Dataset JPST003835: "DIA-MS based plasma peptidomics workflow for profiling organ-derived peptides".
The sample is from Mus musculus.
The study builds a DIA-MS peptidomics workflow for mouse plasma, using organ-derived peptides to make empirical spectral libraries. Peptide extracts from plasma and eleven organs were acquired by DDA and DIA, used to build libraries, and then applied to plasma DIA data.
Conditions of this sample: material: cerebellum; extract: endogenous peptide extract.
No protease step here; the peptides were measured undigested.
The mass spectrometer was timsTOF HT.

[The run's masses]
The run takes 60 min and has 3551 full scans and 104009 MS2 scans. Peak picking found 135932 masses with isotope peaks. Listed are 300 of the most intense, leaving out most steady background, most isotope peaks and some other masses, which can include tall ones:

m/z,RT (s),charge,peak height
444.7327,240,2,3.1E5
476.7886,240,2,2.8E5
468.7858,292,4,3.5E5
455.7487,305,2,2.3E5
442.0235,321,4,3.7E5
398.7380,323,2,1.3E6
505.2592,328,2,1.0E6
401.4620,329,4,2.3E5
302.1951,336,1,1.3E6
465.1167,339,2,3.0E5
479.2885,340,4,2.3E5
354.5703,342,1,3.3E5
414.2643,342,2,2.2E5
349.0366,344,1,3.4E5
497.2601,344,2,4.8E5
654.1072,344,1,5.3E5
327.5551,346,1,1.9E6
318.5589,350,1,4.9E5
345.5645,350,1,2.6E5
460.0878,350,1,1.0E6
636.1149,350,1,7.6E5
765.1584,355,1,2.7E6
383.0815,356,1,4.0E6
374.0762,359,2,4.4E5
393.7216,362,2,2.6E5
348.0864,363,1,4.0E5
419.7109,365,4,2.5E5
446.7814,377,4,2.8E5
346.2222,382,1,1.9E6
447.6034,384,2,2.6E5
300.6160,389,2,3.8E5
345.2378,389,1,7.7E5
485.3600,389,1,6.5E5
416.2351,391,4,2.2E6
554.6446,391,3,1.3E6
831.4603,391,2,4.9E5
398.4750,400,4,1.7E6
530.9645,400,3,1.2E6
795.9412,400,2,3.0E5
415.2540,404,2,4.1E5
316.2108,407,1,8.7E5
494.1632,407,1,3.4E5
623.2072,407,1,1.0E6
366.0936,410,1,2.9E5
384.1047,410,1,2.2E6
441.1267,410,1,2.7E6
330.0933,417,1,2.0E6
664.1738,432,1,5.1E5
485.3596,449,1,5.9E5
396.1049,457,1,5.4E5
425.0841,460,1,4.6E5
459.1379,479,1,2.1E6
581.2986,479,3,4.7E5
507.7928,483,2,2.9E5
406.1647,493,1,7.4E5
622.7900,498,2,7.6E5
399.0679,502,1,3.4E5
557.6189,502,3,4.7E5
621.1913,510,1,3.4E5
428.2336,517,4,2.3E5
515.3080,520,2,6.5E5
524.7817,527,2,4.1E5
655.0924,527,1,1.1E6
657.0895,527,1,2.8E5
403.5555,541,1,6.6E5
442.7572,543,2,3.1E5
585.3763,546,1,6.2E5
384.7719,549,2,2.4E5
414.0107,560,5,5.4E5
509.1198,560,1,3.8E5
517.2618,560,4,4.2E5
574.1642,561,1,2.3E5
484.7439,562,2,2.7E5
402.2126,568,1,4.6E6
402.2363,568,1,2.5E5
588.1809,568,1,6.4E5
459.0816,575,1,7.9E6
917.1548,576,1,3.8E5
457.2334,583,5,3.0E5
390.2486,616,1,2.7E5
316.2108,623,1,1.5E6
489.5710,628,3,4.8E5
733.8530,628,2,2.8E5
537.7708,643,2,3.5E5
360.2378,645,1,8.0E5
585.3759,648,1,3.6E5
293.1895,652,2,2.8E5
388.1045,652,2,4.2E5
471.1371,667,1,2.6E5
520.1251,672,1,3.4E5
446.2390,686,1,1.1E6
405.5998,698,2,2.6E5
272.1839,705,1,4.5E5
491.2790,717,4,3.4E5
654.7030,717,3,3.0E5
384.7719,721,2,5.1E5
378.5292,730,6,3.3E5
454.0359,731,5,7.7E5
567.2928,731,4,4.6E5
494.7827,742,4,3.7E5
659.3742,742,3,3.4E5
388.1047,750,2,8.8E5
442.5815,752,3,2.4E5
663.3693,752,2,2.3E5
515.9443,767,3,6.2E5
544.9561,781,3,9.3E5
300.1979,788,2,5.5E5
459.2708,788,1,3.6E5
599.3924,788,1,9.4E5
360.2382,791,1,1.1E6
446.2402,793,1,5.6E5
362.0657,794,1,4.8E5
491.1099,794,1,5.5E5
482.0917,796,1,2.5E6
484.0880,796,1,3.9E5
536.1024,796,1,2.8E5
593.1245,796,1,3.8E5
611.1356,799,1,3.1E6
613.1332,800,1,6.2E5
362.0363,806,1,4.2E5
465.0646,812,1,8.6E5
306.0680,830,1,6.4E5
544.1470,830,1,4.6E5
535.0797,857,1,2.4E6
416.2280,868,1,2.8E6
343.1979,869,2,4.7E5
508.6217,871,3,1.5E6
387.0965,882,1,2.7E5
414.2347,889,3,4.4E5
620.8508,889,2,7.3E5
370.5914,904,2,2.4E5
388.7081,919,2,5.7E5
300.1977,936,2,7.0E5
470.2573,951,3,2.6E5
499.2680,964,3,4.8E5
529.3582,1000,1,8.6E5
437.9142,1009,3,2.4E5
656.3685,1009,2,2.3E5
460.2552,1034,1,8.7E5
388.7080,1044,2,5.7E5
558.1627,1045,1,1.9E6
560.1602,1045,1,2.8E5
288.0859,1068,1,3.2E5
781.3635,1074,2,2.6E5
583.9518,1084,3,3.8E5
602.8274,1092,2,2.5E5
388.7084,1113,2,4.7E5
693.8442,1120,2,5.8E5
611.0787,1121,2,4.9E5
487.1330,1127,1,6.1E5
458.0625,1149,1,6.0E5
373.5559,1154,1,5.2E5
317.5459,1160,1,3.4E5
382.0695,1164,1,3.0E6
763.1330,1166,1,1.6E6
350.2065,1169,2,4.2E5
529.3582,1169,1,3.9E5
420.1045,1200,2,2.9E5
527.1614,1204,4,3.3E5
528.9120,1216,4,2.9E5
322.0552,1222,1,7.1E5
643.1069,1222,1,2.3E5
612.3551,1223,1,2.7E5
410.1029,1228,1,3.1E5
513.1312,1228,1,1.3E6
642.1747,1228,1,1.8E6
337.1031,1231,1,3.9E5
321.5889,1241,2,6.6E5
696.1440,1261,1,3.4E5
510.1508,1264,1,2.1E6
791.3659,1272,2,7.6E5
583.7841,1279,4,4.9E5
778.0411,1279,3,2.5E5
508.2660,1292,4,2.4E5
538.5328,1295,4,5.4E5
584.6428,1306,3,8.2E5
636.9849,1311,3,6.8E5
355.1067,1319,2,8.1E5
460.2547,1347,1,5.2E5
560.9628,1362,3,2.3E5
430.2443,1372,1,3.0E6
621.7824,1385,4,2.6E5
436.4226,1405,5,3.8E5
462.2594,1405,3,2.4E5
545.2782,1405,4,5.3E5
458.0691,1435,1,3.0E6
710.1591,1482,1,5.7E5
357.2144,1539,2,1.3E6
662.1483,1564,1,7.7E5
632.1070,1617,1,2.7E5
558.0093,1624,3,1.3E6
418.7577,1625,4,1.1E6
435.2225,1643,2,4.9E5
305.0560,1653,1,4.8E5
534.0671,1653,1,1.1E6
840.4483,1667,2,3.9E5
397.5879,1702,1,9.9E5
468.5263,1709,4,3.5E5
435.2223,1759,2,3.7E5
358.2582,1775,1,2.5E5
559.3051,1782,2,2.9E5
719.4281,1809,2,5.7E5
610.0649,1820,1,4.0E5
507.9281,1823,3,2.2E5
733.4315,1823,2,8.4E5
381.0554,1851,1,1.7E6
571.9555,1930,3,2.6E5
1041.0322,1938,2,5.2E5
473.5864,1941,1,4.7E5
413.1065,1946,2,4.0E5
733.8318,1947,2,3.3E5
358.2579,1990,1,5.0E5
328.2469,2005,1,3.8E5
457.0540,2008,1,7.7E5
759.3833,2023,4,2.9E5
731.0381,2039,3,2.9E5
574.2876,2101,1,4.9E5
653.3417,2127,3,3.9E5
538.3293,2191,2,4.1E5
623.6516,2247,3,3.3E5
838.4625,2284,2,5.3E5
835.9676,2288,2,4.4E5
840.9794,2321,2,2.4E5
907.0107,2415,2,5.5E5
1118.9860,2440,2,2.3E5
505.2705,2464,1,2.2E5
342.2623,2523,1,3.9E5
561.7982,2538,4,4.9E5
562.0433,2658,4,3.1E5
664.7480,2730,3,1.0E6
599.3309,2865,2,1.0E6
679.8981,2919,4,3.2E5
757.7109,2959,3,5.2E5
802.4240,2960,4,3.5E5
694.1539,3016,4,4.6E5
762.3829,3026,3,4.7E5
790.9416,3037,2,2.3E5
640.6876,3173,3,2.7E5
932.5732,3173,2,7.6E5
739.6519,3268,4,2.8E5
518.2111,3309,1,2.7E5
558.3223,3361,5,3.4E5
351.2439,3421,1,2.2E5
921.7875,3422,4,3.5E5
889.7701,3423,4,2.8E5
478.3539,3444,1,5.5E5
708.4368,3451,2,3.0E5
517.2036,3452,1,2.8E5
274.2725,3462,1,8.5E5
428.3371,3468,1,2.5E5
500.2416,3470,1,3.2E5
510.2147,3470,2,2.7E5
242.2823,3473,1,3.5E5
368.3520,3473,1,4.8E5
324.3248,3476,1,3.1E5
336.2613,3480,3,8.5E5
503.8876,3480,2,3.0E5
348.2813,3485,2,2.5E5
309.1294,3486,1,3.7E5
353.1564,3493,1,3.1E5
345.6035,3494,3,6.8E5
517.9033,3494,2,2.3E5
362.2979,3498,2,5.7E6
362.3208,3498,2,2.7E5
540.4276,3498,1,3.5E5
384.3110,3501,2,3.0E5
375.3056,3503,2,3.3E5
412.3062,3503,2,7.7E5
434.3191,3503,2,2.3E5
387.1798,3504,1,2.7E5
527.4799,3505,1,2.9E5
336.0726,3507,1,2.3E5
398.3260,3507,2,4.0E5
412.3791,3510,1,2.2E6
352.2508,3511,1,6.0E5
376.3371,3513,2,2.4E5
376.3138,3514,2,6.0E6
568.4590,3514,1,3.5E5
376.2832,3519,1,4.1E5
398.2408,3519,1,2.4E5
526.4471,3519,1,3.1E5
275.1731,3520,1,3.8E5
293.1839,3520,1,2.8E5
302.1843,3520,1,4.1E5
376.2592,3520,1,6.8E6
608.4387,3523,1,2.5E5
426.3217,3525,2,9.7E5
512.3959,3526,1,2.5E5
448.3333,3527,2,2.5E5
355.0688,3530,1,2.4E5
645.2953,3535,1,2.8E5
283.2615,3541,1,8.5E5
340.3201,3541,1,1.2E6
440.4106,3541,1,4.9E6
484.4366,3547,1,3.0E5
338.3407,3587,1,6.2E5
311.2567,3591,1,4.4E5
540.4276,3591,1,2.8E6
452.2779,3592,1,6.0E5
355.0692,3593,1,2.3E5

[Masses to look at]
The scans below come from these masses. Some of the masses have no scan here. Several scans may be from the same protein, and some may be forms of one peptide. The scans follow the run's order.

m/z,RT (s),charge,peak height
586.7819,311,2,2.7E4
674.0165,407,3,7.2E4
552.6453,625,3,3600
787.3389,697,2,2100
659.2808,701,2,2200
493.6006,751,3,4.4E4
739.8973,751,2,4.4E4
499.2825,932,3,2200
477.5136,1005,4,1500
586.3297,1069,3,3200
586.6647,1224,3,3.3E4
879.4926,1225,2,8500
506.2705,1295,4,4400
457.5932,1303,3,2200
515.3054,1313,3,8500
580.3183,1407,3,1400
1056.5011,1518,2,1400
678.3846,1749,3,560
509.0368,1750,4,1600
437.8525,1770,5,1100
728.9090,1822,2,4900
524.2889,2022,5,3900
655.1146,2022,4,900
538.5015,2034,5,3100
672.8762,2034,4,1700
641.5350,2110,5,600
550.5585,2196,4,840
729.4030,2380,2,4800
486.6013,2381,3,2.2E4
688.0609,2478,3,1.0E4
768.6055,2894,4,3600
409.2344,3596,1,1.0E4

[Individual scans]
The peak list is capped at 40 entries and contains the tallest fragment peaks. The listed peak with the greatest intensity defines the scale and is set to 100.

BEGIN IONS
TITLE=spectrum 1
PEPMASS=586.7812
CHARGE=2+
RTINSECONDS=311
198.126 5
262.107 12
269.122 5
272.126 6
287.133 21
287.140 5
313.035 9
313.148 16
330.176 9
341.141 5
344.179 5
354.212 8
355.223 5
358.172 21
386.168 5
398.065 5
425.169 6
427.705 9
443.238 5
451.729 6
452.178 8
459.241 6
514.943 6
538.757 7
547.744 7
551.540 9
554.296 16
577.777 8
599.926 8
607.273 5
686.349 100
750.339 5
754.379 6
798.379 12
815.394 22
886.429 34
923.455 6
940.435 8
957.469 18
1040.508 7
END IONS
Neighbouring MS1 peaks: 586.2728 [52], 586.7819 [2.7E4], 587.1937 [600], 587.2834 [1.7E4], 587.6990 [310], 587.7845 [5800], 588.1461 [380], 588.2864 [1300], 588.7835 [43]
Annotated peaks: {"262.107": "y2", "269.122": "b3-H2O", "272.126": "internal AAE", "287.133": "b3", "358.172": "b4", "386.168": "internal NAAE", "554.296": "internal PQKAE", "577.777": "parent-H2O²⁺", "686.349": "y6", "815.394": "y7", "886.429": "y8", "940.435": "y9-NH3", "957.469": "y9", "1040.508": "b10"}
Putative IDs:
- TNAAEPQKAEN - very high, 99%

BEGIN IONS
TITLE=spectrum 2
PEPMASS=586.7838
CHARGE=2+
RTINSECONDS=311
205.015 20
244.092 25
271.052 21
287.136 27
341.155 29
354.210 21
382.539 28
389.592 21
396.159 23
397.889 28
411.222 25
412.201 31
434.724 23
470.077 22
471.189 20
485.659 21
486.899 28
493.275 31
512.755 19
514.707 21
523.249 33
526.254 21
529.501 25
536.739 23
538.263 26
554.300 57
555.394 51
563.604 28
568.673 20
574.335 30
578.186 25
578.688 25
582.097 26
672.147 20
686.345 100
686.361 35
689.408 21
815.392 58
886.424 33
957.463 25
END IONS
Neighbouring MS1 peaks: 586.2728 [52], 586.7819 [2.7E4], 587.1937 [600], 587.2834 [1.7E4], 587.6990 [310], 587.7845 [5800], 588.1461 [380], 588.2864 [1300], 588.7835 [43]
The same precursor as scan 1 and at about the same time. Shared peaks include that scan's b3, y6, y7, y8 and y9.
Annotated peaks: {"244.092": "y2-H2O", "287.136": "b3", "412.201": "b8-NH3²⁺", "686.345": "y6", "815.392": "y7", "886.424": "y8", "957.463": "y9"}
Putative IDs:
- TNAAEPQKAEN - high, 90%

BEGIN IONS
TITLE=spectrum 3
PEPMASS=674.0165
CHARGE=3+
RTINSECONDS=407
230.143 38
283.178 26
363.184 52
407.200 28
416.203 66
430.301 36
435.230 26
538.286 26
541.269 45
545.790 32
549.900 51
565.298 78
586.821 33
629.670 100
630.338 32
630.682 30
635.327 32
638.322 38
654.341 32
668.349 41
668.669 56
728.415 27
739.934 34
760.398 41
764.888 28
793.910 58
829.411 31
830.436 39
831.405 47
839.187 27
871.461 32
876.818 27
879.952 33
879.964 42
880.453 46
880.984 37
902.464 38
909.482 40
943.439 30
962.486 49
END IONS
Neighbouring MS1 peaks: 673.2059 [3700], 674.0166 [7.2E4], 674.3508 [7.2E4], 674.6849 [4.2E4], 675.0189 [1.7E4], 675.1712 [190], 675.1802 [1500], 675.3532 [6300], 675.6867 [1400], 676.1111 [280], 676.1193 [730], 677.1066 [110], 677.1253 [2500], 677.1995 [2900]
Annotated peaks: {"363.184": "y3", "407.200": "b9-H2O²⁺", "416.203": "b9²⁺", "545.790": "y10²⁺", "565.298": "b12²⁺", "586.821": "y11-NH3²⁺", "668.349": "parent-NH3³⁺", "793.910": "b16²⁺", "831.405": "b9", "879.952": "b18²⁺", "880.453": "b18²⁺ M+1", "962.486": "y9"}
Putative IDs:
- SARESASAAVKAKEEAATKD - high, 90%

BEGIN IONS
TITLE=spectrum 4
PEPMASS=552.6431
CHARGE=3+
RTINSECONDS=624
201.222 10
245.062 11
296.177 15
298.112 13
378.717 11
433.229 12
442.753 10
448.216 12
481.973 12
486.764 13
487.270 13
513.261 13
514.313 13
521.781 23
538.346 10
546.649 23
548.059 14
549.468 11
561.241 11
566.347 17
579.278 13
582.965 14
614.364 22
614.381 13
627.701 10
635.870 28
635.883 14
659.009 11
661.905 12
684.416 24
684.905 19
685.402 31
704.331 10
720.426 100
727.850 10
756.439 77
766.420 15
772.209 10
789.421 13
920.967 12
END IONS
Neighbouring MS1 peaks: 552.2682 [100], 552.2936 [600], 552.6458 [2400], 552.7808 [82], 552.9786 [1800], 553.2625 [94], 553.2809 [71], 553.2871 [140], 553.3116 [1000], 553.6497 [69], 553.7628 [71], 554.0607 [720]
Annotated peaks: {"378.717": "y8²⁺", "521.781": "b11²⁺", "546.649": "parent-H2O³⁺", "614.364": "y6", "684.905": "y14²⁺", "685.402": "y7", "720.426": "y15²⁺", "756.439": "y8"}
Putative IDs:
- SEAVSRAAKAAGARPLT - high, 90%

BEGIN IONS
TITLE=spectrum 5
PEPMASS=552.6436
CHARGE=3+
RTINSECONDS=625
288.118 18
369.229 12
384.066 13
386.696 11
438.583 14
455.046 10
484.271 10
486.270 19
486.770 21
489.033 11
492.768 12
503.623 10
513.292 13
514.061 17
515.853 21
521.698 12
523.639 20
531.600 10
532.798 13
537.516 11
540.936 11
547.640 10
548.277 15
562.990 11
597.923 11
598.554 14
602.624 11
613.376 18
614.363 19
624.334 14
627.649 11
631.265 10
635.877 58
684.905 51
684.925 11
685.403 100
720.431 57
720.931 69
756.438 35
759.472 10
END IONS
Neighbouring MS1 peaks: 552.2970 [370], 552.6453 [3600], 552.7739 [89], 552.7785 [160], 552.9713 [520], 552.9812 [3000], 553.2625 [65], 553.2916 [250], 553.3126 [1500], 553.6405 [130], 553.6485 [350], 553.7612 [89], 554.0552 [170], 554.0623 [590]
The same precursor as scan 4 and at about the same time. Recurring here: that scan's y6, y7, y8, y14²⁺ and y15²⁺.
Annotated peaks: {"288.118": "b3", "386.696": "b8²⁺", "486.270": "b10²⁺", "486.770": "b10²⁺ M+1", "523.639": "y16³⁺", "614.363": "y6", "684.905": "y14²⁺", "685.403": "y7", "720.431": "y15²⁺", "720.931": "y15²⁺ M+1", "756.438": "y8"}
Putative IDs:
- SEAVSRAAKAAGARPLT - high, 90%

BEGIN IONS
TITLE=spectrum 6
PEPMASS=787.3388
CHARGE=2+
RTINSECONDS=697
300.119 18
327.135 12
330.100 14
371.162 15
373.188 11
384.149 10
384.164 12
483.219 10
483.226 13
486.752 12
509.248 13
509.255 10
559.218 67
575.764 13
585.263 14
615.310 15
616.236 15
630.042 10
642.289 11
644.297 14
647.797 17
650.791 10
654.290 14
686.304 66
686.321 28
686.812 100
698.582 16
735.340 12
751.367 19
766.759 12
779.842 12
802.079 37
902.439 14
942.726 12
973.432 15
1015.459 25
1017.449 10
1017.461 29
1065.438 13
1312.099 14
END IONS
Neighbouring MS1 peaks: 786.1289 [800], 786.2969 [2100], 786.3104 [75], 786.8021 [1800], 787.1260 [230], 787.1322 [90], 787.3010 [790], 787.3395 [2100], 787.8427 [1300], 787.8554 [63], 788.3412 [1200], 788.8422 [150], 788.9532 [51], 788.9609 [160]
Annotated peaks: {"300.119": "b3", "371.162": "b4", "509.248": "y5", "559.218": "b6", "616.236": "b7", "686.304": "y14²⁺", "686.812": "y14²⁺ M+1", "1015.459": "y10", "1065.438": "b11"}
Putative IDs:
- SDPAGMGGTYQHPANA - high, 90%

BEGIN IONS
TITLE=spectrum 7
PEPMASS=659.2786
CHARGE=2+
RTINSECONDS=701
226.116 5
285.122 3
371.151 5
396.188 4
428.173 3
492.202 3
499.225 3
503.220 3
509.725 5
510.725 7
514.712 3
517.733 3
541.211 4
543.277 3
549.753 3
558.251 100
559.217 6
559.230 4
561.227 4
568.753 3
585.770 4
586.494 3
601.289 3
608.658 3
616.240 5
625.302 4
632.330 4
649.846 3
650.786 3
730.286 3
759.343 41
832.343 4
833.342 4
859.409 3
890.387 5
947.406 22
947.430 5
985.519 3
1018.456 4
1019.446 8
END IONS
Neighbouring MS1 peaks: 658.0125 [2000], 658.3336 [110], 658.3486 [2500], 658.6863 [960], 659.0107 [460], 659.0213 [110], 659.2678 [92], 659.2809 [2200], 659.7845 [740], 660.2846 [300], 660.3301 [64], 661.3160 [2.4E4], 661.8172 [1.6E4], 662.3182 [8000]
Relative to scan 6, this peptide measures about 256.12 Da lighter. The peaks in common include scan 6's b6 and b7. Shifted by that mass, divided by the ion's charge: that scan's y10 to 759.343 (y7 here), y14²⁺ to 558.251 (y11²⁺ here).
Annotated peaks: {"428.173": "b5", "509.725": "y10²⁺", "541.211": "b6-H2O", "558.251": "y11²⁺", "559.217": "b6", "616.240": "b7", "759.343": "y7", "890.387": "y8", "947.406": "y9"}
Putative IDs:
- SDPAGMGGTYQHP - very high, 99%

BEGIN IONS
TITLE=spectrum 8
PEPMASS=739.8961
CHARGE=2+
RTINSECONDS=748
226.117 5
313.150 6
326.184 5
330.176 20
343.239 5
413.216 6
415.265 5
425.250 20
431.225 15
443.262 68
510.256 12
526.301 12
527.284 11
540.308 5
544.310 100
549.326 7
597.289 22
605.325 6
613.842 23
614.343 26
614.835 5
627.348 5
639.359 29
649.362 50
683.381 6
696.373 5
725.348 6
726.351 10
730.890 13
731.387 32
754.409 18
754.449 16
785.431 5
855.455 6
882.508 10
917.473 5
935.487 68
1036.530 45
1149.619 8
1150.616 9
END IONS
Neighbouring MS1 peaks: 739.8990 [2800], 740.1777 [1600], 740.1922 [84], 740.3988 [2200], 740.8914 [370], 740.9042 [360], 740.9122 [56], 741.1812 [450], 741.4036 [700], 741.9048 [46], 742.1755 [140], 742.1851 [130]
Annotated peaks: {"313.150": "b3-NH3", "330.176": "b3", "415.265": "a4", "425.250": "b4-H2O", "443.262": "b4", "510.256": "y4", "526.301": "b5-H2O", "527.284": "b5-NH3", "544.310": "b5", "549.326": "b10²⁺", "597.289": "y5", "605.325": "b11-NH3²⁺", "613.842": "b11²⁺", "614.343": "b11²⁺ M+1", "639.359": "y11²⁺", "649.362": "b12²⁺", "725.348": "y6", "730.890": "parent-H2O²⁺", "731.387": "parent-NH3²⁺", "754.449": "b7", "882.508": "b8", "917.473": "y8-H2O", "935.487": "y8", "1036.530": "y9", "1149.619": "y10", "1150.616": "y10 M+1"}
Putative IDs:
- SNKITPIQSKEAY - very high, 99%

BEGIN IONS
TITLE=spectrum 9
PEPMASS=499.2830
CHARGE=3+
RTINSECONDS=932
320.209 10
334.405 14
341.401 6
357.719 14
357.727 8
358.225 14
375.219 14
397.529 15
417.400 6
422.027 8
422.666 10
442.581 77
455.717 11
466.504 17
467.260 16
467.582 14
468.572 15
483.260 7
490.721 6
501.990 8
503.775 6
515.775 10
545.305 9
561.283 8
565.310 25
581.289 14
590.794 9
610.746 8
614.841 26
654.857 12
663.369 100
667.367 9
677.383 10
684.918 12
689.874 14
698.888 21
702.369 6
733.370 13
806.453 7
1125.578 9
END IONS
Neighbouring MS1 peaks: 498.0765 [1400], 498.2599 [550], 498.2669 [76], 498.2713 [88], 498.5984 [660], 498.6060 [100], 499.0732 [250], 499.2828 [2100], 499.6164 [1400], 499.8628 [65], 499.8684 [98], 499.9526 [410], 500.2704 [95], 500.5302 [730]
Annotated peaks: {"357.719": "y6²⁺", "442.581": "y12³⁺", "515.775": "y9²⁺", "565.310": "y10²⁺", "614.841": "y11²⁺", "654.857": "y12-NH3²⁺", "663.369": "y12²⁺", "689.874": "y13-H2O²⁺", "698.888": "y13²⁺"}
Putative IDs:
- VAPVVNSDNRRLVG - very high, 99%

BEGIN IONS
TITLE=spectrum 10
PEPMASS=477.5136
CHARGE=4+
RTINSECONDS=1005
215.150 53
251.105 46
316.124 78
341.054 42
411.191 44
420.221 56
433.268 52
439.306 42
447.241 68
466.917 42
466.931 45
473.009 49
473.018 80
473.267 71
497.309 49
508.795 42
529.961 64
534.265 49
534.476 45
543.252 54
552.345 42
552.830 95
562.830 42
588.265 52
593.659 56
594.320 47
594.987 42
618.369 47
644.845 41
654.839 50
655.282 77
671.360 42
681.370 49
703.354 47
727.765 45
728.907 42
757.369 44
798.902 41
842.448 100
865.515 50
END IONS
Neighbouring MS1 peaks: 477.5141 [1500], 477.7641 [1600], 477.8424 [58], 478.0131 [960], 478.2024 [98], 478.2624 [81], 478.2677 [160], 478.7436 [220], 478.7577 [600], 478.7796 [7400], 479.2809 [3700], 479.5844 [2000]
Annotated peaks: {"433.268": "y7²⁺", "473.009": "parent-H2O⁴⁺", "497.309": "y8²⁺", "543.252": "b5", "552.830": "y9-H2O²⁺", "593.659": "y15³⁺", "618.369": "y10²⁺", "655.282": "b6-NH3", "865.515": "y7"}
Putative IDs:
- KPDMAEIEKFDKSKLK - high, 90%

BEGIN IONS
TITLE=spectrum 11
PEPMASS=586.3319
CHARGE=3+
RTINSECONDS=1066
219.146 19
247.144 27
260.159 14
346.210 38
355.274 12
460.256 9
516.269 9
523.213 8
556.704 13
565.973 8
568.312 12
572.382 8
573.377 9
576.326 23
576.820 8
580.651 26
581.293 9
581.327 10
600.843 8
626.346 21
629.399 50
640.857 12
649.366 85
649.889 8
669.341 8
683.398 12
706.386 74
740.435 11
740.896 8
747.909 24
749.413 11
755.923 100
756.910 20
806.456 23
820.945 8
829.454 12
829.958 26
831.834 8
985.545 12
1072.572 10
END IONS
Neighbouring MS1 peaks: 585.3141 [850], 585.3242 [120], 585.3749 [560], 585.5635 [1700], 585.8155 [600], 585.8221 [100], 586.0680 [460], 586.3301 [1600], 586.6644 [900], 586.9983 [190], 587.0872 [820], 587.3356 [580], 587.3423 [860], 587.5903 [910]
Annotated peaks: {"247.144": "b2", "260.159": "y2", "346.210": "b3", "460.256": "b4", "572.382": "y5", "580.651": "parent-NH3³⁺", "600.843": "y12²⁺", "629.399": "y6", "640.857": "y13-NH3²⁺", "649.366": "y13²⁺", "706.386": "y14²⁺", "740.435": "y7-NH3", "740.896": "b15-NH3²⁺", "749.413": "b15²⁺", "755.923": "y15²⁺", "820.945": "y16-NH3²⁺", "829.454": "b8", "985.545": "y10", "1072.572": "y11"}
Putative IDs:
- VFVNPKSGGNQGAKIIQ - very high, 99%

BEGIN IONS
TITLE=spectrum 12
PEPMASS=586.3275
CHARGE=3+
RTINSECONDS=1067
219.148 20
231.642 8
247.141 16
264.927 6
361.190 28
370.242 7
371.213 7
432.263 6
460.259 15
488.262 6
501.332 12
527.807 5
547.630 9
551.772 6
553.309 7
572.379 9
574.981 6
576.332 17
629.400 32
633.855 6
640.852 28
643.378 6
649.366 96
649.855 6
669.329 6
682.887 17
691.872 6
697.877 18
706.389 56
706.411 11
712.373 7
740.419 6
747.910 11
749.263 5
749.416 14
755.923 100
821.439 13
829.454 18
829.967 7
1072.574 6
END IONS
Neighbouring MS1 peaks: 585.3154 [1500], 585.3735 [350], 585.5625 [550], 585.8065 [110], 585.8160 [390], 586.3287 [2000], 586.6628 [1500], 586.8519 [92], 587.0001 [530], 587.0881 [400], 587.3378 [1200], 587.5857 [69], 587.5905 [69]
Same precursor as scan 11 and at about the same time. Recurring here: that scan's b8, b15²⁺, y5, y6, y11, y13²⁺, y14²⁺ and y15²⁺.
Annotated peaks: {"219.148": "a2", "247.141": "b2", "361.190": "internal FVN", "432.263": "a4", "460.259": "b4", "553.309": "y16³⁺", "572.379": "y5", "629.400": "y6", "640.852": "y13-NH3²⁺", "649.366": "y13²⁺", "697.877": "y14-NH3²⁺", "706.389": "y14²⁺", "749.416": "b15²⁺", "755.923": "y15²⁺", "829.454": "b8", "1072.574": "y11"}
Putative IDs:
- VFVNPKSGGNQGAKIIQ - very high, 99%

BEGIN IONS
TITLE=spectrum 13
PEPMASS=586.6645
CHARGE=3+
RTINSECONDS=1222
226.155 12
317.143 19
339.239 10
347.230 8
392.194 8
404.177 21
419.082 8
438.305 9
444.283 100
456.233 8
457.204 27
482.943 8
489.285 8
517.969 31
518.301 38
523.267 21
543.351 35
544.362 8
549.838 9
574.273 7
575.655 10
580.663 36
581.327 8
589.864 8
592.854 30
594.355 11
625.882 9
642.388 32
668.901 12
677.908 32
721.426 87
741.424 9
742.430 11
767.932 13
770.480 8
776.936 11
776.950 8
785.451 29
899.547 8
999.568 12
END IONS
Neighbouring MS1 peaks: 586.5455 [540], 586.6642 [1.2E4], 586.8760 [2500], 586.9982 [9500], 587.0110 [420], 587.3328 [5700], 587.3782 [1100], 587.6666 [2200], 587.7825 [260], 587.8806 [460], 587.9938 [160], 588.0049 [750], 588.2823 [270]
Annotated peaks: {"226.155": "internal PK", "317.143": "b3", "339.239": "internal PKL", "347.230": "y3", "404.177": "b4", "438.305": "internal VPKL", "444.283": "y4", "457.204": "b5-H2O", "523.267": "b12²⁺", "543.351": "y5", "580.663": "parent-H2O³⁺", "592.854": "y13²⁺", "642.388": "y14²⁺", "668.901": "y15-H2O²⁺", "677.908": "y15²⁺", "721.426": "y16²⁺", "770.480": "y8", "776.936": "y17-NH3²⁺", "785.451": "y17²⁺"}
Putative IDs:
- STQSAVSKAGAGAVVPKLS - very high, 99%

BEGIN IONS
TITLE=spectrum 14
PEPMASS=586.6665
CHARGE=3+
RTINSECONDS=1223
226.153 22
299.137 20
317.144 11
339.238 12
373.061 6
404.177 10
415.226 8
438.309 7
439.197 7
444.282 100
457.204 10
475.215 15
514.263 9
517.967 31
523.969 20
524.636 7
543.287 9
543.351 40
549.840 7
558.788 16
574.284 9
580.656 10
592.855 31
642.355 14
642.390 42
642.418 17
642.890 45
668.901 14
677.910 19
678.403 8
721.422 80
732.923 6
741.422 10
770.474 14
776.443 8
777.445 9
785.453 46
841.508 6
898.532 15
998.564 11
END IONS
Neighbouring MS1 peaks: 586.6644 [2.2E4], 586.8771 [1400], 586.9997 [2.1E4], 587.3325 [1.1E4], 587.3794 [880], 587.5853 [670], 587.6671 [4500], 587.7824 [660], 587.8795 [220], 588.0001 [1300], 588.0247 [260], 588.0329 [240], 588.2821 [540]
Same precursor as scan 13 and at about the same time. Recurring here: scan 13's y4, y5, y8, y13²⁺, y14²⁺, y15²⁺, y16²⁺ and y17²⁺.
Annotated peaks: {"226.153": "internal PK", "299.137": "b3-H2O", "317.144": "b3", "339.238": "internal PKL", "404.177": "b4", "438.309": "internal VPKL", "444.282": "y4", "457.204": "b5-H2O", "475.215": "b5", "514.263": "b12-H2O²⁺", "523.969": "y17³⁺", "543.351": "y5", "558.788": "b13²⁺", "574.284": "b6", "580.656": "parent-H2O³⁺", "592.855": "y13²⁺", "642.390": "y14²⁺", "642.418": "y6", "642.890": "y14²⁺ M+1", "668.901": "y15-H2O²⁺", "677.910": "y15²⁺", "721.422": "y16²⁺", "770.474": "y8", "776.443": "y17-H2O²⁺", "785.453": "y17²⁺", "841.508": "y9", "898.532": "y10"}
Putative IDs:
- STQSAVSKAGAGAVVPKLS - very high, 99%

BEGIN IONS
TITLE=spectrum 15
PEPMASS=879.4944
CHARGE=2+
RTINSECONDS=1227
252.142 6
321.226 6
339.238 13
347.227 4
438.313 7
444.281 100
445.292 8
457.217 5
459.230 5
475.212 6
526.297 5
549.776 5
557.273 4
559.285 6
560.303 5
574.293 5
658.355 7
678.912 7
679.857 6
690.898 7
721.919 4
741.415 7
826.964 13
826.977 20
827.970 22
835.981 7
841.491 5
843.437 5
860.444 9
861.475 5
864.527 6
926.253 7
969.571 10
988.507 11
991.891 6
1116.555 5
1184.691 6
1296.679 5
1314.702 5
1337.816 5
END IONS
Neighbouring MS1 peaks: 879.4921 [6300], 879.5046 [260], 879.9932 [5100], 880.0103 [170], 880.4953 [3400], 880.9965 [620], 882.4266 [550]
The same neutral mass as scan 14, at another charge and at about the same time. Shared peaks include scan 14's b5, b6 and y4.
Annotated peaks: {"339.238": "internal PKL", "347.227": "y3", "444.281": "y4", "459.230": "b10²⁺", "475.212": "b5", "549.776": "b13-H2O²⁺", "574.293": "b6", "826.964": "b18²⁺", "835.981": "y18²⁺", "860.444": "b9", "969.571": "y11", "988.507": "b11", "1116.555": "b13", "1184.691": "y13", "1296.679": "b15-H2O", "1314.702": "b15"}
Putative IDs:
- STQSAVSKAGAGAVVPKLS - very high, 99%

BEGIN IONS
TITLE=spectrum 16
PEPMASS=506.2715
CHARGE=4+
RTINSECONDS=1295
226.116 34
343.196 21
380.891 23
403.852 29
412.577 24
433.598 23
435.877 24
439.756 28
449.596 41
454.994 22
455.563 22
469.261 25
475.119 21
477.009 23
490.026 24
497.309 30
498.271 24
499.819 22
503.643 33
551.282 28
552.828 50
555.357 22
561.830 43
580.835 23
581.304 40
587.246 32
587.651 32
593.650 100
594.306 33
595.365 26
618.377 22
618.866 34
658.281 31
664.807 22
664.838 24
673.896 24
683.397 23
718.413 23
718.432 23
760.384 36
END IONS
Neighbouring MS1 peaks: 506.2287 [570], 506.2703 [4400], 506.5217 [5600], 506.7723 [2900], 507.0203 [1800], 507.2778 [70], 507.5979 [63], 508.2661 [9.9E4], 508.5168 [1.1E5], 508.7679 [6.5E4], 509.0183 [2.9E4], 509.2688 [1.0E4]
Compared with scan 10, this peptide measures about 115.03 Da heavier. Recurring here: that scan's y8²⁺, y10²⁺ and y15³⁺. Moved by the same mass: that scan's b5 to 658.281 (b6 here).
Annotated peaks: {"226.116": "b2-H2O", "412.577": "y10³⁺", "497.309": "y8²⁺", "552.828": "y9-H2O²⁺", "561.830": "y9²⁺", "587.246": "b5", "593.650": "y15³⁺", "618.377": "y10²⁺", "658.281": "b6", "673.896": "y11-H2O²⁺", "718.413": "y12²⁺", "718.432": "y6"}
Putative IDs:
- DKPDMAEIEKFDKSKLK - high, 90%

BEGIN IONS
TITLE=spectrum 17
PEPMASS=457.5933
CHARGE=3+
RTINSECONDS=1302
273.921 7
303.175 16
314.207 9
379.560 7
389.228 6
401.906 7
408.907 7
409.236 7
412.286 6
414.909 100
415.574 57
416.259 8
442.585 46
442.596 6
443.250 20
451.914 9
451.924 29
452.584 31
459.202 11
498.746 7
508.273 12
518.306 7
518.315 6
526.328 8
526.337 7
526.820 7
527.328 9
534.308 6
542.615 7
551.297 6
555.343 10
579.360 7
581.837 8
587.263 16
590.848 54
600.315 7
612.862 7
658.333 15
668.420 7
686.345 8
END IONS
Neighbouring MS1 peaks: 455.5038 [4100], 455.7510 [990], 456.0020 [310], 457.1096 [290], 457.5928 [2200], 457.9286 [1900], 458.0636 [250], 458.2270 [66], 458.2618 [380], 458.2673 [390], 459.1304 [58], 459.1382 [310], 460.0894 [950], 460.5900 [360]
Annotated peaks: {"303.175": "y2", "416.259": "y3", "451.924": "parent-NH3³⁺", "459.202": "b3", "526.328": "y8-NH3²⁺", "555.343": "y4-NH3", "587.263": "b4", "590.848": "y9-NH3²⁺", "612.862": "b9²⁺", "668.420": "y5-NH3"}
Putative IDs:
- [Acetyl]-MERQVLRLRQ - moderate, 80%

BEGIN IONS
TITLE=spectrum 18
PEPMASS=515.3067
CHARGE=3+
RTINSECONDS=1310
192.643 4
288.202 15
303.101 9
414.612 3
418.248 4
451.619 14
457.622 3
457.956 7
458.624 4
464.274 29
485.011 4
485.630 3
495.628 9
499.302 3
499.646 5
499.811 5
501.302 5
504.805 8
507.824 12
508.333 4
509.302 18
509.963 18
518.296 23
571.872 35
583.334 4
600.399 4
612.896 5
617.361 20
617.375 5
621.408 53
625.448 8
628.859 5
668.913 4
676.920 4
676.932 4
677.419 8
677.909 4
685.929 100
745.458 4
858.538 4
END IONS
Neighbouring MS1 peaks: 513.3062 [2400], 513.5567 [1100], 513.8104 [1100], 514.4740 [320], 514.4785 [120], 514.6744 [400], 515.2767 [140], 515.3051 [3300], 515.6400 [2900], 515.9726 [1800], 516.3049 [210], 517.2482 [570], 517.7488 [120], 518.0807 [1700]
Annotated peaks: {"288.202": "y2", "303.101": "b2", "457.622": "y11³⁺", "464.274": "b7²⁺", "504.805": "b8-H2O²⁺", "507.824": "y8²⁺", "509.302": "parent-H2O³⁺", "518.296": "y4", "571.872": "y9²⁺", "612.896": "y10-NH3²⁺", "617.361": "y5", "621.408": "y10²⁺", "628.859": "b10²⁺", "676.920": "y11-H2O²⁺", "677.419": "y11-NH3²⁺", "685.929": "y11²⁺", "745.458": "y6", "858.538": "y7"}
Putative IDs:
- [Acetyl]-MEVKRLKVTELR - very high, 99%

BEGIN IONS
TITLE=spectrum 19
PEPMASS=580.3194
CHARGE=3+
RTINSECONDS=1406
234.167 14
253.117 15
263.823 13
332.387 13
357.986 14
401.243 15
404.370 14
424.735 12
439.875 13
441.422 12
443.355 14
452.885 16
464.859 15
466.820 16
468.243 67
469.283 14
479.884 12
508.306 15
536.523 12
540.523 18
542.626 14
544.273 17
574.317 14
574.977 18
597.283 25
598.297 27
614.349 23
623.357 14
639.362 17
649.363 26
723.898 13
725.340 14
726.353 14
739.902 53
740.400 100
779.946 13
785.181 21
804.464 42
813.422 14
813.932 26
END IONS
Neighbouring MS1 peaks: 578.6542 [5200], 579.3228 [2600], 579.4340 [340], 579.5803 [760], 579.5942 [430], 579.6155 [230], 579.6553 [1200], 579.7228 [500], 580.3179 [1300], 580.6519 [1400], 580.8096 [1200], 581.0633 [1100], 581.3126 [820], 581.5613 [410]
Against scan 8, the neutral mass is about 260.16 Da heavier. Shared peaks include scan 8's y5, y6 and y11²⁺. Shifted by that mass: that scan's b5 to 804.464 (b7 here).
Annotated peaks: {"253.117": "y2", "468.243": "y8²⁺", "574.317": "parent-H2O³⁺", "597.283": "y5", "639.362": "y11²⁺", "725.340": "y6", "739.902": "y13²⁺", "804.464": "b7", "813.422": "y14²⁺"}
Putative IDs:
- LFSNKITPIQSKEAY - very high, 99%

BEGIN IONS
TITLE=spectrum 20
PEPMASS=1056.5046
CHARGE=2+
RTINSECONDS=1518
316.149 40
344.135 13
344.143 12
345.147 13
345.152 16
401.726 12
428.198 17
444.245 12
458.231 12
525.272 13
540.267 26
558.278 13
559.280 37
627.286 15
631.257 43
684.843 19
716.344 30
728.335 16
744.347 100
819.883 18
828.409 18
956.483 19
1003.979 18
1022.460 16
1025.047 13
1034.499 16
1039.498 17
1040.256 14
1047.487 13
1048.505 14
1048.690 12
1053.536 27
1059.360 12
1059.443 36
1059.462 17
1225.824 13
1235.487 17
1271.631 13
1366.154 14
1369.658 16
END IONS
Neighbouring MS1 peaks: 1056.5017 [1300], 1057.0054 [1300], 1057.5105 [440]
Annotated peaks: {"316.149": "y3", "344.143": "b3", "444.245": "y4", "540.267": "b5-H2O", "558.278": "b5", "559.280": "y5", "684.843": "y12²⁺", "716.344": "a7", "744.347": "b7", "819.883": "y15-NH3²⁺", "1047.487": "parent-H2O²⁺", "1053.536": "b10", "1059.462": "y9", "1271.631": "y11"}
Putative IDs:
- IDDITGEPLVQQEDDKPEA - high, 90%

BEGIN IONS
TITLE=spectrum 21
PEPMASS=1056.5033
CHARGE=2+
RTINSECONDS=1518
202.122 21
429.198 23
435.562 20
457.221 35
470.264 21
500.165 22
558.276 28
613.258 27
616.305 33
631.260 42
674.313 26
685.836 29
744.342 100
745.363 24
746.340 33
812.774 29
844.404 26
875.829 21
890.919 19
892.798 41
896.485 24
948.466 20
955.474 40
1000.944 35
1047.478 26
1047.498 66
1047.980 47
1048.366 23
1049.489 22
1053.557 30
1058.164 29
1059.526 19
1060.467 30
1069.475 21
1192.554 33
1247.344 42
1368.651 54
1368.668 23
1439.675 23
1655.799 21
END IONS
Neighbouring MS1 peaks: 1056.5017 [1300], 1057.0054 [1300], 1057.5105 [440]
Same precursor as scan 20 and at about the same time. Shared peaks include that scan's b5, b7 and b10.
Annotated peaks: {"457.221": "b4", "558.276": "b5", "744.342": "b7", "1047.498": "parent-H2O²⁺", "1047.980": "parent-NH3²⁺", "1053.557": "b10", "1368.668": "y12", "1655.799": "y15"}
Putative IDs:
- IDDITGEPLVQQEDDKPEA - low, 60%

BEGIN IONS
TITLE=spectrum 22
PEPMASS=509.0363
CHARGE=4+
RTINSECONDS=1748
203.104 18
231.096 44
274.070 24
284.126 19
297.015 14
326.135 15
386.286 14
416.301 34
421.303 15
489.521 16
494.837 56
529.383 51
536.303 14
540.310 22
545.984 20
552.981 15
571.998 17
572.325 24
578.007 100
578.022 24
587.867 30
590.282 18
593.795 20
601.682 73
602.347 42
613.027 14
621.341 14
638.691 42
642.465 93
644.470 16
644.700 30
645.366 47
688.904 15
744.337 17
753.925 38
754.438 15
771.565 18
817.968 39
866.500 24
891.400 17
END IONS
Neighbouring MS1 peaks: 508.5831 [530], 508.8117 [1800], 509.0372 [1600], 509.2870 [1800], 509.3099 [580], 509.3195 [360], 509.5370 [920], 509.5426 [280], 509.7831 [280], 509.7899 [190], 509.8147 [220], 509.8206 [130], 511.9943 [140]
Annotated peaks: {"203.104": "a2", "231.096": "b2", "284.126": "b3-H2O", "416.301": "y3", "421.303": "y7²⁺", "494.837": "y8²⁺", "529.383": "y4", "578.007": "y15³⁺", "587.867": "y10²⁺", "601.682": "y16³⁺", "642.465": "y5", "644.700": "y17³⁺", "753.925": "y13²⁺", "817.968": "y14²⁺", "866.500": "y15²⁺"}
Putative IDs:
- TEAPKMSNADFAKLLLRK - very high, 99%

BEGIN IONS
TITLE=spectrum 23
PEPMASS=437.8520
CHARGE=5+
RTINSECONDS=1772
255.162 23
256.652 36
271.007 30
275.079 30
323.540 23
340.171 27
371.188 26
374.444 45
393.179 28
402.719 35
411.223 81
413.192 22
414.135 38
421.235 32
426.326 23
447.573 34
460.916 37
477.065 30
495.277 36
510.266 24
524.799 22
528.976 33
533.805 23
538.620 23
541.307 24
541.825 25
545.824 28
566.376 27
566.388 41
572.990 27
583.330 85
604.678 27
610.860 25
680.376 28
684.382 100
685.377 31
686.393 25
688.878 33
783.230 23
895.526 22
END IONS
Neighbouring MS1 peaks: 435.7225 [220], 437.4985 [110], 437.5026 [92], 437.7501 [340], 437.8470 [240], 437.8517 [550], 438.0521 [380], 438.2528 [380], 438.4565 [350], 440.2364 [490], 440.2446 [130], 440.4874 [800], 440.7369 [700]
Annotated peaks: {"256.652": "y4²⁺", "411.223": "y7²⁺", "495.277": "y4-NH3", "541.307": "b9²⁺", "583.330": "y5", "680.376": "b6-NH3", "684.382": "y6", "686.393": "y18³⁺"}
Putative IDs:
- KNNLNLLRDLAVHTAHSLR - high, 90%

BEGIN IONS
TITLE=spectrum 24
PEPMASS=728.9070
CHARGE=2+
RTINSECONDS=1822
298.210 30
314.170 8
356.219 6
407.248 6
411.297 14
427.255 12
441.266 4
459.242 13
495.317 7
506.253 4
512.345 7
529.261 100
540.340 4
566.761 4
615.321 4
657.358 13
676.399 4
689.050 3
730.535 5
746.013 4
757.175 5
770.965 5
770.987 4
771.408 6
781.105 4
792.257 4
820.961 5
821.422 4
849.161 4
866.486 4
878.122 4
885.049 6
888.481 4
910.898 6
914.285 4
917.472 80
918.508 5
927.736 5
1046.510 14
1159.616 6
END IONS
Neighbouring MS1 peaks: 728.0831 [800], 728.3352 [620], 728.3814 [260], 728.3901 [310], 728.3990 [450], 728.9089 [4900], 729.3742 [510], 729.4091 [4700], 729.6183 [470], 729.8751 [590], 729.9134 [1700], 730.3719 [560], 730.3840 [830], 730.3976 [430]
Annotated peaks: {"298.210": "b3", "356.219": "internal LLE", "411.297": "b4", "459.242": "y8²⁺", "512.345": "a5", "529.261": "y5", "540.340": "b5", "657.358": "y6", "917.472": "y8", "1046.510": "y9"}
Putative IDs:
- ALLLEPYKPPSTQ - high, 90%

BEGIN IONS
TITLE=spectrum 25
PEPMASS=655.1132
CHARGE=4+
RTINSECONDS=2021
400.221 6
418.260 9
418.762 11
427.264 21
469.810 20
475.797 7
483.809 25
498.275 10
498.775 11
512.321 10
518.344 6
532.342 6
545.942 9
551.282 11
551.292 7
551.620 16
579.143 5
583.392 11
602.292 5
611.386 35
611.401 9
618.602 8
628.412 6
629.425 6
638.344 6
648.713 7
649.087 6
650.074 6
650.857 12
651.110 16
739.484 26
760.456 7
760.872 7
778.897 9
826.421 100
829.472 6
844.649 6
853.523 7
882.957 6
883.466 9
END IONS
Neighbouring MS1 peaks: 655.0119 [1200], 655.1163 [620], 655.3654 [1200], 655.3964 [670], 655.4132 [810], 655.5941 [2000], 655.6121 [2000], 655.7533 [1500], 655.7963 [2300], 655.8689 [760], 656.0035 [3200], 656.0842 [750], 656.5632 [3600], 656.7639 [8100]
Annotated peaks: {"418.260": "b7-H2O²⁺", "427.264": "b7²⁺", "483.809": "b8²⁺", "498.275": "y7²⁺", "498.775": "y7²⁺ M+1", "512.321": "b4", "532.342": "b9²⁺", "551.282": "y13³⁺", "551.620": "y13³⁺ M+1", "583.392": "a5", "611.386": "b5", "650.857": "parent-NH3⁴⁺", "651.110": "parent-NH3⁴⁺ M+1", "739.484": "b6", "826.421": "y13²⁺", "853.523": "b7", "882.957": "y14²⁺", "883.466": "y14²⁺ M+1"}
Putative IDs:
- [Acetyl]-SRLIVKNLPNGMKEERFRQLF - high, 90%

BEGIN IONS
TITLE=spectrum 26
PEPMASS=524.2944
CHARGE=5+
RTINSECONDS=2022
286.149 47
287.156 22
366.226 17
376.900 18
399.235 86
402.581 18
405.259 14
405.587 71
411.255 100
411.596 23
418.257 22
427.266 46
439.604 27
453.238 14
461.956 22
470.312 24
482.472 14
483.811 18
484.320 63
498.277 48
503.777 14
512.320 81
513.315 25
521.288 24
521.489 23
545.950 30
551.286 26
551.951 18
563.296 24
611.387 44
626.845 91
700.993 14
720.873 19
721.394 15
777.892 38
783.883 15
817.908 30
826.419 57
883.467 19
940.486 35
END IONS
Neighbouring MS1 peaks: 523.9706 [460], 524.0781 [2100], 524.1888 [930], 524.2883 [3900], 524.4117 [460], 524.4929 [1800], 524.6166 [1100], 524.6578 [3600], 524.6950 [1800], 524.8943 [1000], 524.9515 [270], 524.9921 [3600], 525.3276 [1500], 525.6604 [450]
The same neutral mass as scan 25, at another charge and at about the same time. Shared peaks include that scan's b4, b5, b7²⁺, b8²⁺, y7²⁺, y13²⁺ and y13³⁺.
Annotated peaks: {"286.149": "b2", "399.235": "b3", "418.257": "b7-H2O²⁺", "427.266": "b7²⁺", "483.811": "b8²⁺", "498.277": "y7²⁺", "512.320": "b4", "551.286": "y13³⁺", "611.387": "b5", "626.845": "y9²⁺", "720.873": "y11²⁺", "777.892": "y12²⁺", "817.908": "y13-NH3²⁺", "826.419": "y13²⁺"}
Putative IDs:
- [Acetyl]-SRLIVKNLPNGMKEERFRQLF - very high, 99%

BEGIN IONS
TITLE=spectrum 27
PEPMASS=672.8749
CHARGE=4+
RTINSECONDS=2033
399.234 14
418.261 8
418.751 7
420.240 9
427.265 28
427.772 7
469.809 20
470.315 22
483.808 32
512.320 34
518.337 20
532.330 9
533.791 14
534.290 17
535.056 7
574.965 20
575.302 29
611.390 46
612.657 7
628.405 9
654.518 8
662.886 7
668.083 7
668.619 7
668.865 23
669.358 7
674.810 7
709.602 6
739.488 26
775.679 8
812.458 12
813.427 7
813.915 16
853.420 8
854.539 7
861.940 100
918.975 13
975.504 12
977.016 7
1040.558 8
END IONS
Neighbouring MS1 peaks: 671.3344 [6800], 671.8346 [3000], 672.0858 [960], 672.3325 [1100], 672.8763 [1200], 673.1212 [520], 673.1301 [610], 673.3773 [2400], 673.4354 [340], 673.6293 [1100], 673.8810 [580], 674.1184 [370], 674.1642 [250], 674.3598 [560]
Relative to scan 26, the neutral mass is about 71.03 Da heavier. Recurring here: scan 26's b3, b4, b5, b7²⁺ and b8²⁺. Moved by the same mass, divided by the ion's charge: that scan's y7²⁺ to 533.791 (y8²⁺ here), y12²⁺ to 813.427 (y13²⁺ here), y13²⁺ to 861.940 (y14²⁺ here), y13³⁺ to 574.965 (y14³⁺ here).
Annotated peaks: {"399.234": "b3", "418.261": "b7-H2O²⁺", "418.751": "b7-NH3²⁺", "427.265": "b7²⁺", "483.808": "b8²⁺", "512.320": "b4", "532.330": "b9²⁺", "533.791": "y8²⁺", "534.290": "y8²⁺ M+1", "574.965": "y14³⁺", "575.302": "y14³⁺ M+1", "611.390": "b5", "612.657": "y15³⁺", "668.619": "parent-NH3⁴⁺", "739.488": "b6", "813.427": "y13²⁺", "853.420": "y14-NH3²⁺", "861.940": "y14²⁺", "975.504": "y16²⁺"}
Putative IDs:
- [Acetyl]-SRLIVKNLPNGMKEERFRQLFA - high, 90%

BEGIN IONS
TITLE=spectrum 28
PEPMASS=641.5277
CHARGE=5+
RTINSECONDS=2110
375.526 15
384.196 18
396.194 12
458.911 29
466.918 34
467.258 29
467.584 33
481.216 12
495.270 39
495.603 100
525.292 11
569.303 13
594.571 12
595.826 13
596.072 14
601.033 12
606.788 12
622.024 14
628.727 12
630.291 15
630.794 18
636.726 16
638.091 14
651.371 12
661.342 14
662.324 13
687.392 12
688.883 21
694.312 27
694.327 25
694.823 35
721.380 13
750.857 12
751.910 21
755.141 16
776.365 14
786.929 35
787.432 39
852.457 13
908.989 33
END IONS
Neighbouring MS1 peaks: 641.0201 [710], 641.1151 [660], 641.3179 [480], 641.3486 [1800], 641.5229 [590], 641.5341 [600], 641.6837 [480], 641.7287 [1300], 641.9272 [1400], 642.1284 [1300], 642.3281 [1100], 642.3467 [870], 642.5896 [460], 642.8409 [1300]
Annotated peaks: none made
Putative IDs: unknown

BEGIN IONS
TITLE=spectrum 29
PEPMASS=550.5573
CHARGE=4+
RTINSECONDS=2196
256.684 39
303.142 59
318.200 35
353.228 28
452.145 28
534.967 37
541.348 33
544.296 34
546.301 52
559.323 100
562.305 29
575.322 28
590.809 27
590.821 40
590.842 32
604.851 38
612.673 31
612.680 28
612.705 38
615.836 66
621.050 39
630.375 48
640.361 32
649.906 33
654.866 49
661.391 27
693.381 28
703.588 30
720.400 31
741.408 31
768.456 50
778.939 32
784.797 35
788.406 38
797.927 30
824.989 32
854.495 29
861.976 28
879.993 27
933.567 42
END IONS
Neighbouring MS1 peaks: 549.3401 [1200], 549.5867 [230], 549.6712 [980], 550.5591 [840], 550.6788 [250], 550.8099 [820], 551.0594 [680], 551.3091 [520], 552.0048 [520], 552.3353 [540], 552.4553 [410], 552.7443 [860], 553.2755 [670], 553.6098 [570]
Annotated peaks: {"303.142": "y2", "353.228": "internal RPV", "546.301": "parent-NH3⁴⁺", "612.680": "y15³⁺", "615.836": "y10²⁺", "797.927": "y13²⁺", "861.976": "y14²⁺"}
Putative IDs:
- SYLLKNHLDYRPVALLFH - high, 90%

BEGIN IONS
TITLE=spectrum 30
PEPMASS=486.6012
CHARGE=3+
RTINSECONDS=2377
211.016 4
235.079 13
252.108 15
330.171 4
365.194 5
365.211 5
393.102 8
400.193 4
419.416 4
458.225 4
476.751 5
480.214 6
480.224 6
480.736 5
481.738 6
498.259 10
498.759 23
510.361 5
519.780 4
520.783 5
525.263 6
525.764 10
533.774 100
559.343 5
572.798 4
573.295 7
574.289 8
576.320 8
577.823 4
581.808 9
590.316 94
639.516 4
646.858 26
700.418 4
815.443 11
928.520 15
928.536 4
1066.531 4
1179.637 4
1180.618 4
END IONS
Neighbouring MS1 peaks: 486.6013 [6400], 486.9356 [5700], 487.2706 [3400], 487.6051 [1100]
Annotated peaks: {"235.079": "b2-NH3", "252.108": "b2", "365.194": "b3", "400.193": "b6²⁺", "480.224": "b4", "498.259": "b8²⁺", "525.263": "b9-NH3²⁺", "533.774": "b9²⁺", "581.808": "b10-NH3²⁺", "590.316": "b10²⁺", "646.858": "b11²⁺", "1066.531": "b9", "1179.637": "b10"}
Putative IDs:
- NHLDYRPVALLF - very high, 99%

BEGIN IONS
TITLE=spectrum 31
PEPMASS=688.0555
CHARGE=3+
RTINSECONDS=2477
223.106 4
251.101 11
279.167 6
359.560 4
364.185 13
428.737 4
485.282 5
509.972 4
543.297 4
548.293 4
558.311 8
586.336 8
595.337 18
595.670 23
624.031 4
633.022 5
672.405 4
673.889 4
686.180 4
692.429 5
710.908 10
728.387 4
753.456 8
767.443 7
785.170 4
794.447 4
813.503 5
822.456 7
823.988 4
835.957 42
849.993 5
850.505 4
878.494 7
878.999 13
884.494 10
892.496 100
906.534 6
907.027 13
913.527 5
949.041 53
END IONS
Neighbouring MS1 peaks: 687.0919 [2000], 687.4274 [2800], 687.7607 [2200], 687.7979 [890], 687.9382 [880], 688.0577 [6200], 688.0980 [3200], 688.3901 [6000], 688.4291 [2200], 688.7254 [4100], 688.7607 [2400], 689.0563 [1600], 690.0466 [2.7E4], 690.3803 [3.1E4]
Against scan 30, the neutral mass is about 604.36 Da heavier. Shifted by that mass, divided by the ion's charge: scan 30's b9²⁺ to 835.957 (b14²⁺ here), b10²⁺ to 892.496 (b15²⁺ here), b11²⁺ to 949.041 (b16²⁺ here).
Annotated peaks: {"223.106": "a2", "251.101": "b2", "279.167": "y2", "364.185": "b3", "428.737": "b7²⁺", "485.282": "b8²⁺", "595.337": "y10-NH3²⁺", "835.957": "b14²⁺", "849.993": "y14²⁺", "892.496": "b15²⁺", "906.534": "y15²⁺", "949.041": "b16²⁺"}
Putative IDs:
- SYLLKNHLDYRPVALLF - high, 90%

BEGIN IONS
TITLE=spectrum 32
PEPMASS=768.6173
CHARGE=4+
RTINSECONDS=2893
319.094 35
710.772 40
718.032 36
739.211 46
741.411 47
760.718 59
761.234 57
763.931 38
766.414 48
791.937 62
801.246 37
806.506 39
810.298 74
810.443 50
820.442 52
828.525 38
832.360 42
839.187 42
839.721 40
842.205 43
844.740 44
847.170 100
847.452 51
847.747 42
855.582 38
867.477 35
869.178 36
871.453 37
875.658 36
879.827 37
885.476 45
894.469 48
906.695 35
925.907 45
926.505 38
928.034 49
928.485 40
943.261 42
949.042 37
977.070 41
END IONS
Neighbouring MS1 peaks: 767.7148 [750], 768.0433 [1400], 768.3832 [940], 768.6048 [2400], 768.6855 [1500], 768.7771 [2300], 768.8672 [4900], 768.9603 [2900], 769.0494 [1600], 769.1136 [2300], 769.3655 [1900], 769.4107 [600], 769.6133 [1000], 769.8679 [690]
Annotated peaks: none made
Putative IDs: no reliable match

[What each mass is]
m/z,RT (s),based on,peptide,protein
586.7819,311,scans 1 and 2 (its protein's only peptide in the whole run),TNAAEPQKAEN,Fxyd6 (rests on one peptide)
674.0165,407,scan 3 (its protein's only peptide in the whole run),SARESASAAVKAKEEAATKD,Dnmt1 (rests on one peptide)
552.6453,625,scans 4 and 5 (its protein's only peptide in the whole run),SEAVSRAAKAAGARPLT,Bag6 (rests on one peptide)
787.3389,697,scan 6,SDPAGMGGTYQHPANA,Syngr1
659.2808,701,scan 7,SDPAGMGGTYQHP,Syngr1
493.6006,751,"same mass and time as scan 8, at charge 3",SNKITPIQSKEAY,Ak4
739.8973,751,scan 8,SNKITPIQSKEAY,Ak4
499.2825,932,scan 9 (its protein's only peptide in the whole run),VAPVVNSDNRRLVG,Arhgap21 (rests on one peptide)
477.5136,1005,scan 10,KPDMAEIEKFDKSKLK,Tmsb4x
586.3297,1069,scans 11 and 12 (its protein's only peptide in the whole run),VFVNPKSGGNQGAKIIQ,Dgkz (rests on one peptide)
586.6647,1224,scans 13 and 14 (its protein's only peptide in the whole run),STQSAVSKAGAGAVVPKLS,Ndufs7 (rests on one peptide)
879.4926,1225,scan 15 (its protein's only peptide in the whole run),STQSAVSKAGAGAVVPKLS,Ndufs7 (rests on one peptide)
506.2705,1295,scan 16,DKPDMAEIEKFDKSKLK,Tmsb4x
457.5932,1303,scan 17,[Acetyl]-MERQVLRLRQ (uncertain),"Aldh3a2, if the peptide is right"
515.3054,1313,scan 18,[Acetyl]-MEVKRLKVTELR,Hnrnpul2
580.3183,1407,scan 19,LFSNKITPIQSKEAY,Ak4
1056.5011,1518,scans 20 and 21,IDDITGEPLVQQEDDKPEA,Ak4
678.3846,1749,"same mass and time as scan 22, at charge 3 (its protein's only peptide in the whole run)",TEAPKMSNADFAKLLLRK,Sart3 (rests on one peptide)
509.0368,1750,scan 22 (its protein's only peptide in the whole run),TEAPKMSNADFAKLLLRK,Sart3 (rests on one peptide)
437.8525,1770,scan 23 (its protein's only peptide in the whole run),KNNLNLLRDLAVHTAHSLR,Aarsd1 (rests on one peptide)
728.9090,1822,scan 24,ALLLEPYKPPSTQ,Get3
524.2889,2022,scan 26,[Acetyl]-SRLIVKNLPNGMKEERFRQLF,Rbm19
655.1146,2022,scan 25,[Acetyl]-SRLIVKNLPNGMKEERFRQLF,Rbm19
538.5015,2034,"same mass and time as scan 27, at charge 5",[Acetyl]-SRLIVKNLPNGMKEERFRQLFA,Rbm19
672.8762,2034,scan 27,[Acetyl]-SRLIVKNLPNGMKEERFRQLFA,Rbm19
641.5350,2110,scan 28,not assigned,-
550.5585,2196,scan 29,SYLLKNHLDYRPVALLFH,Pten
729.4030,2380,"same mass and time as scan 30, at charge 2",NHLDYRPVALLF,Pten
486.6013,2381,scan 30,NHLDYRPVALLF,Pten
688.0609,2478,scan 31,SYLLKNHLDYRPVALLF,Pten
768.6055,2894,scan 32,not assigned,-
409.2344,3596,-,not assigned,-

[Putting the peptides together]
- Scans 6 and 7: 2 peptides of Synaptogyrin-1 (Syngr1, O55100). These scans cover residues 206-221 of its 234 residues.
- Scans 8, 19 and 20: 3 peptides of Adenylate kinase 4, mitochondrial (Ak4, Q9WUR9). These scans cover residues 148-166 and 209-223 of its 223 residues. Scan 21 may belong here too.
- Scans 10 and 16: 2 peptides of Thymosin beta-4 (Tmsb4x, P20065). These scans cover residues 9-25 of its 50 residues.
- Scans 25, 26 and 27: 2 peptides of Probable RNA-binding protein 19 (Rbm19, Q8R3C6). These scans cover residues 2-23 of its 952 residues.
- Scans 29, 30 and 31: 3 peptides of Phosphatidylinositol 3,4,5-trisphosphate 3-phosphatase and dual-specificity protein phosphatase PTEN (Pten, O08586). These scans cover residues 179-196 of its 403 residues.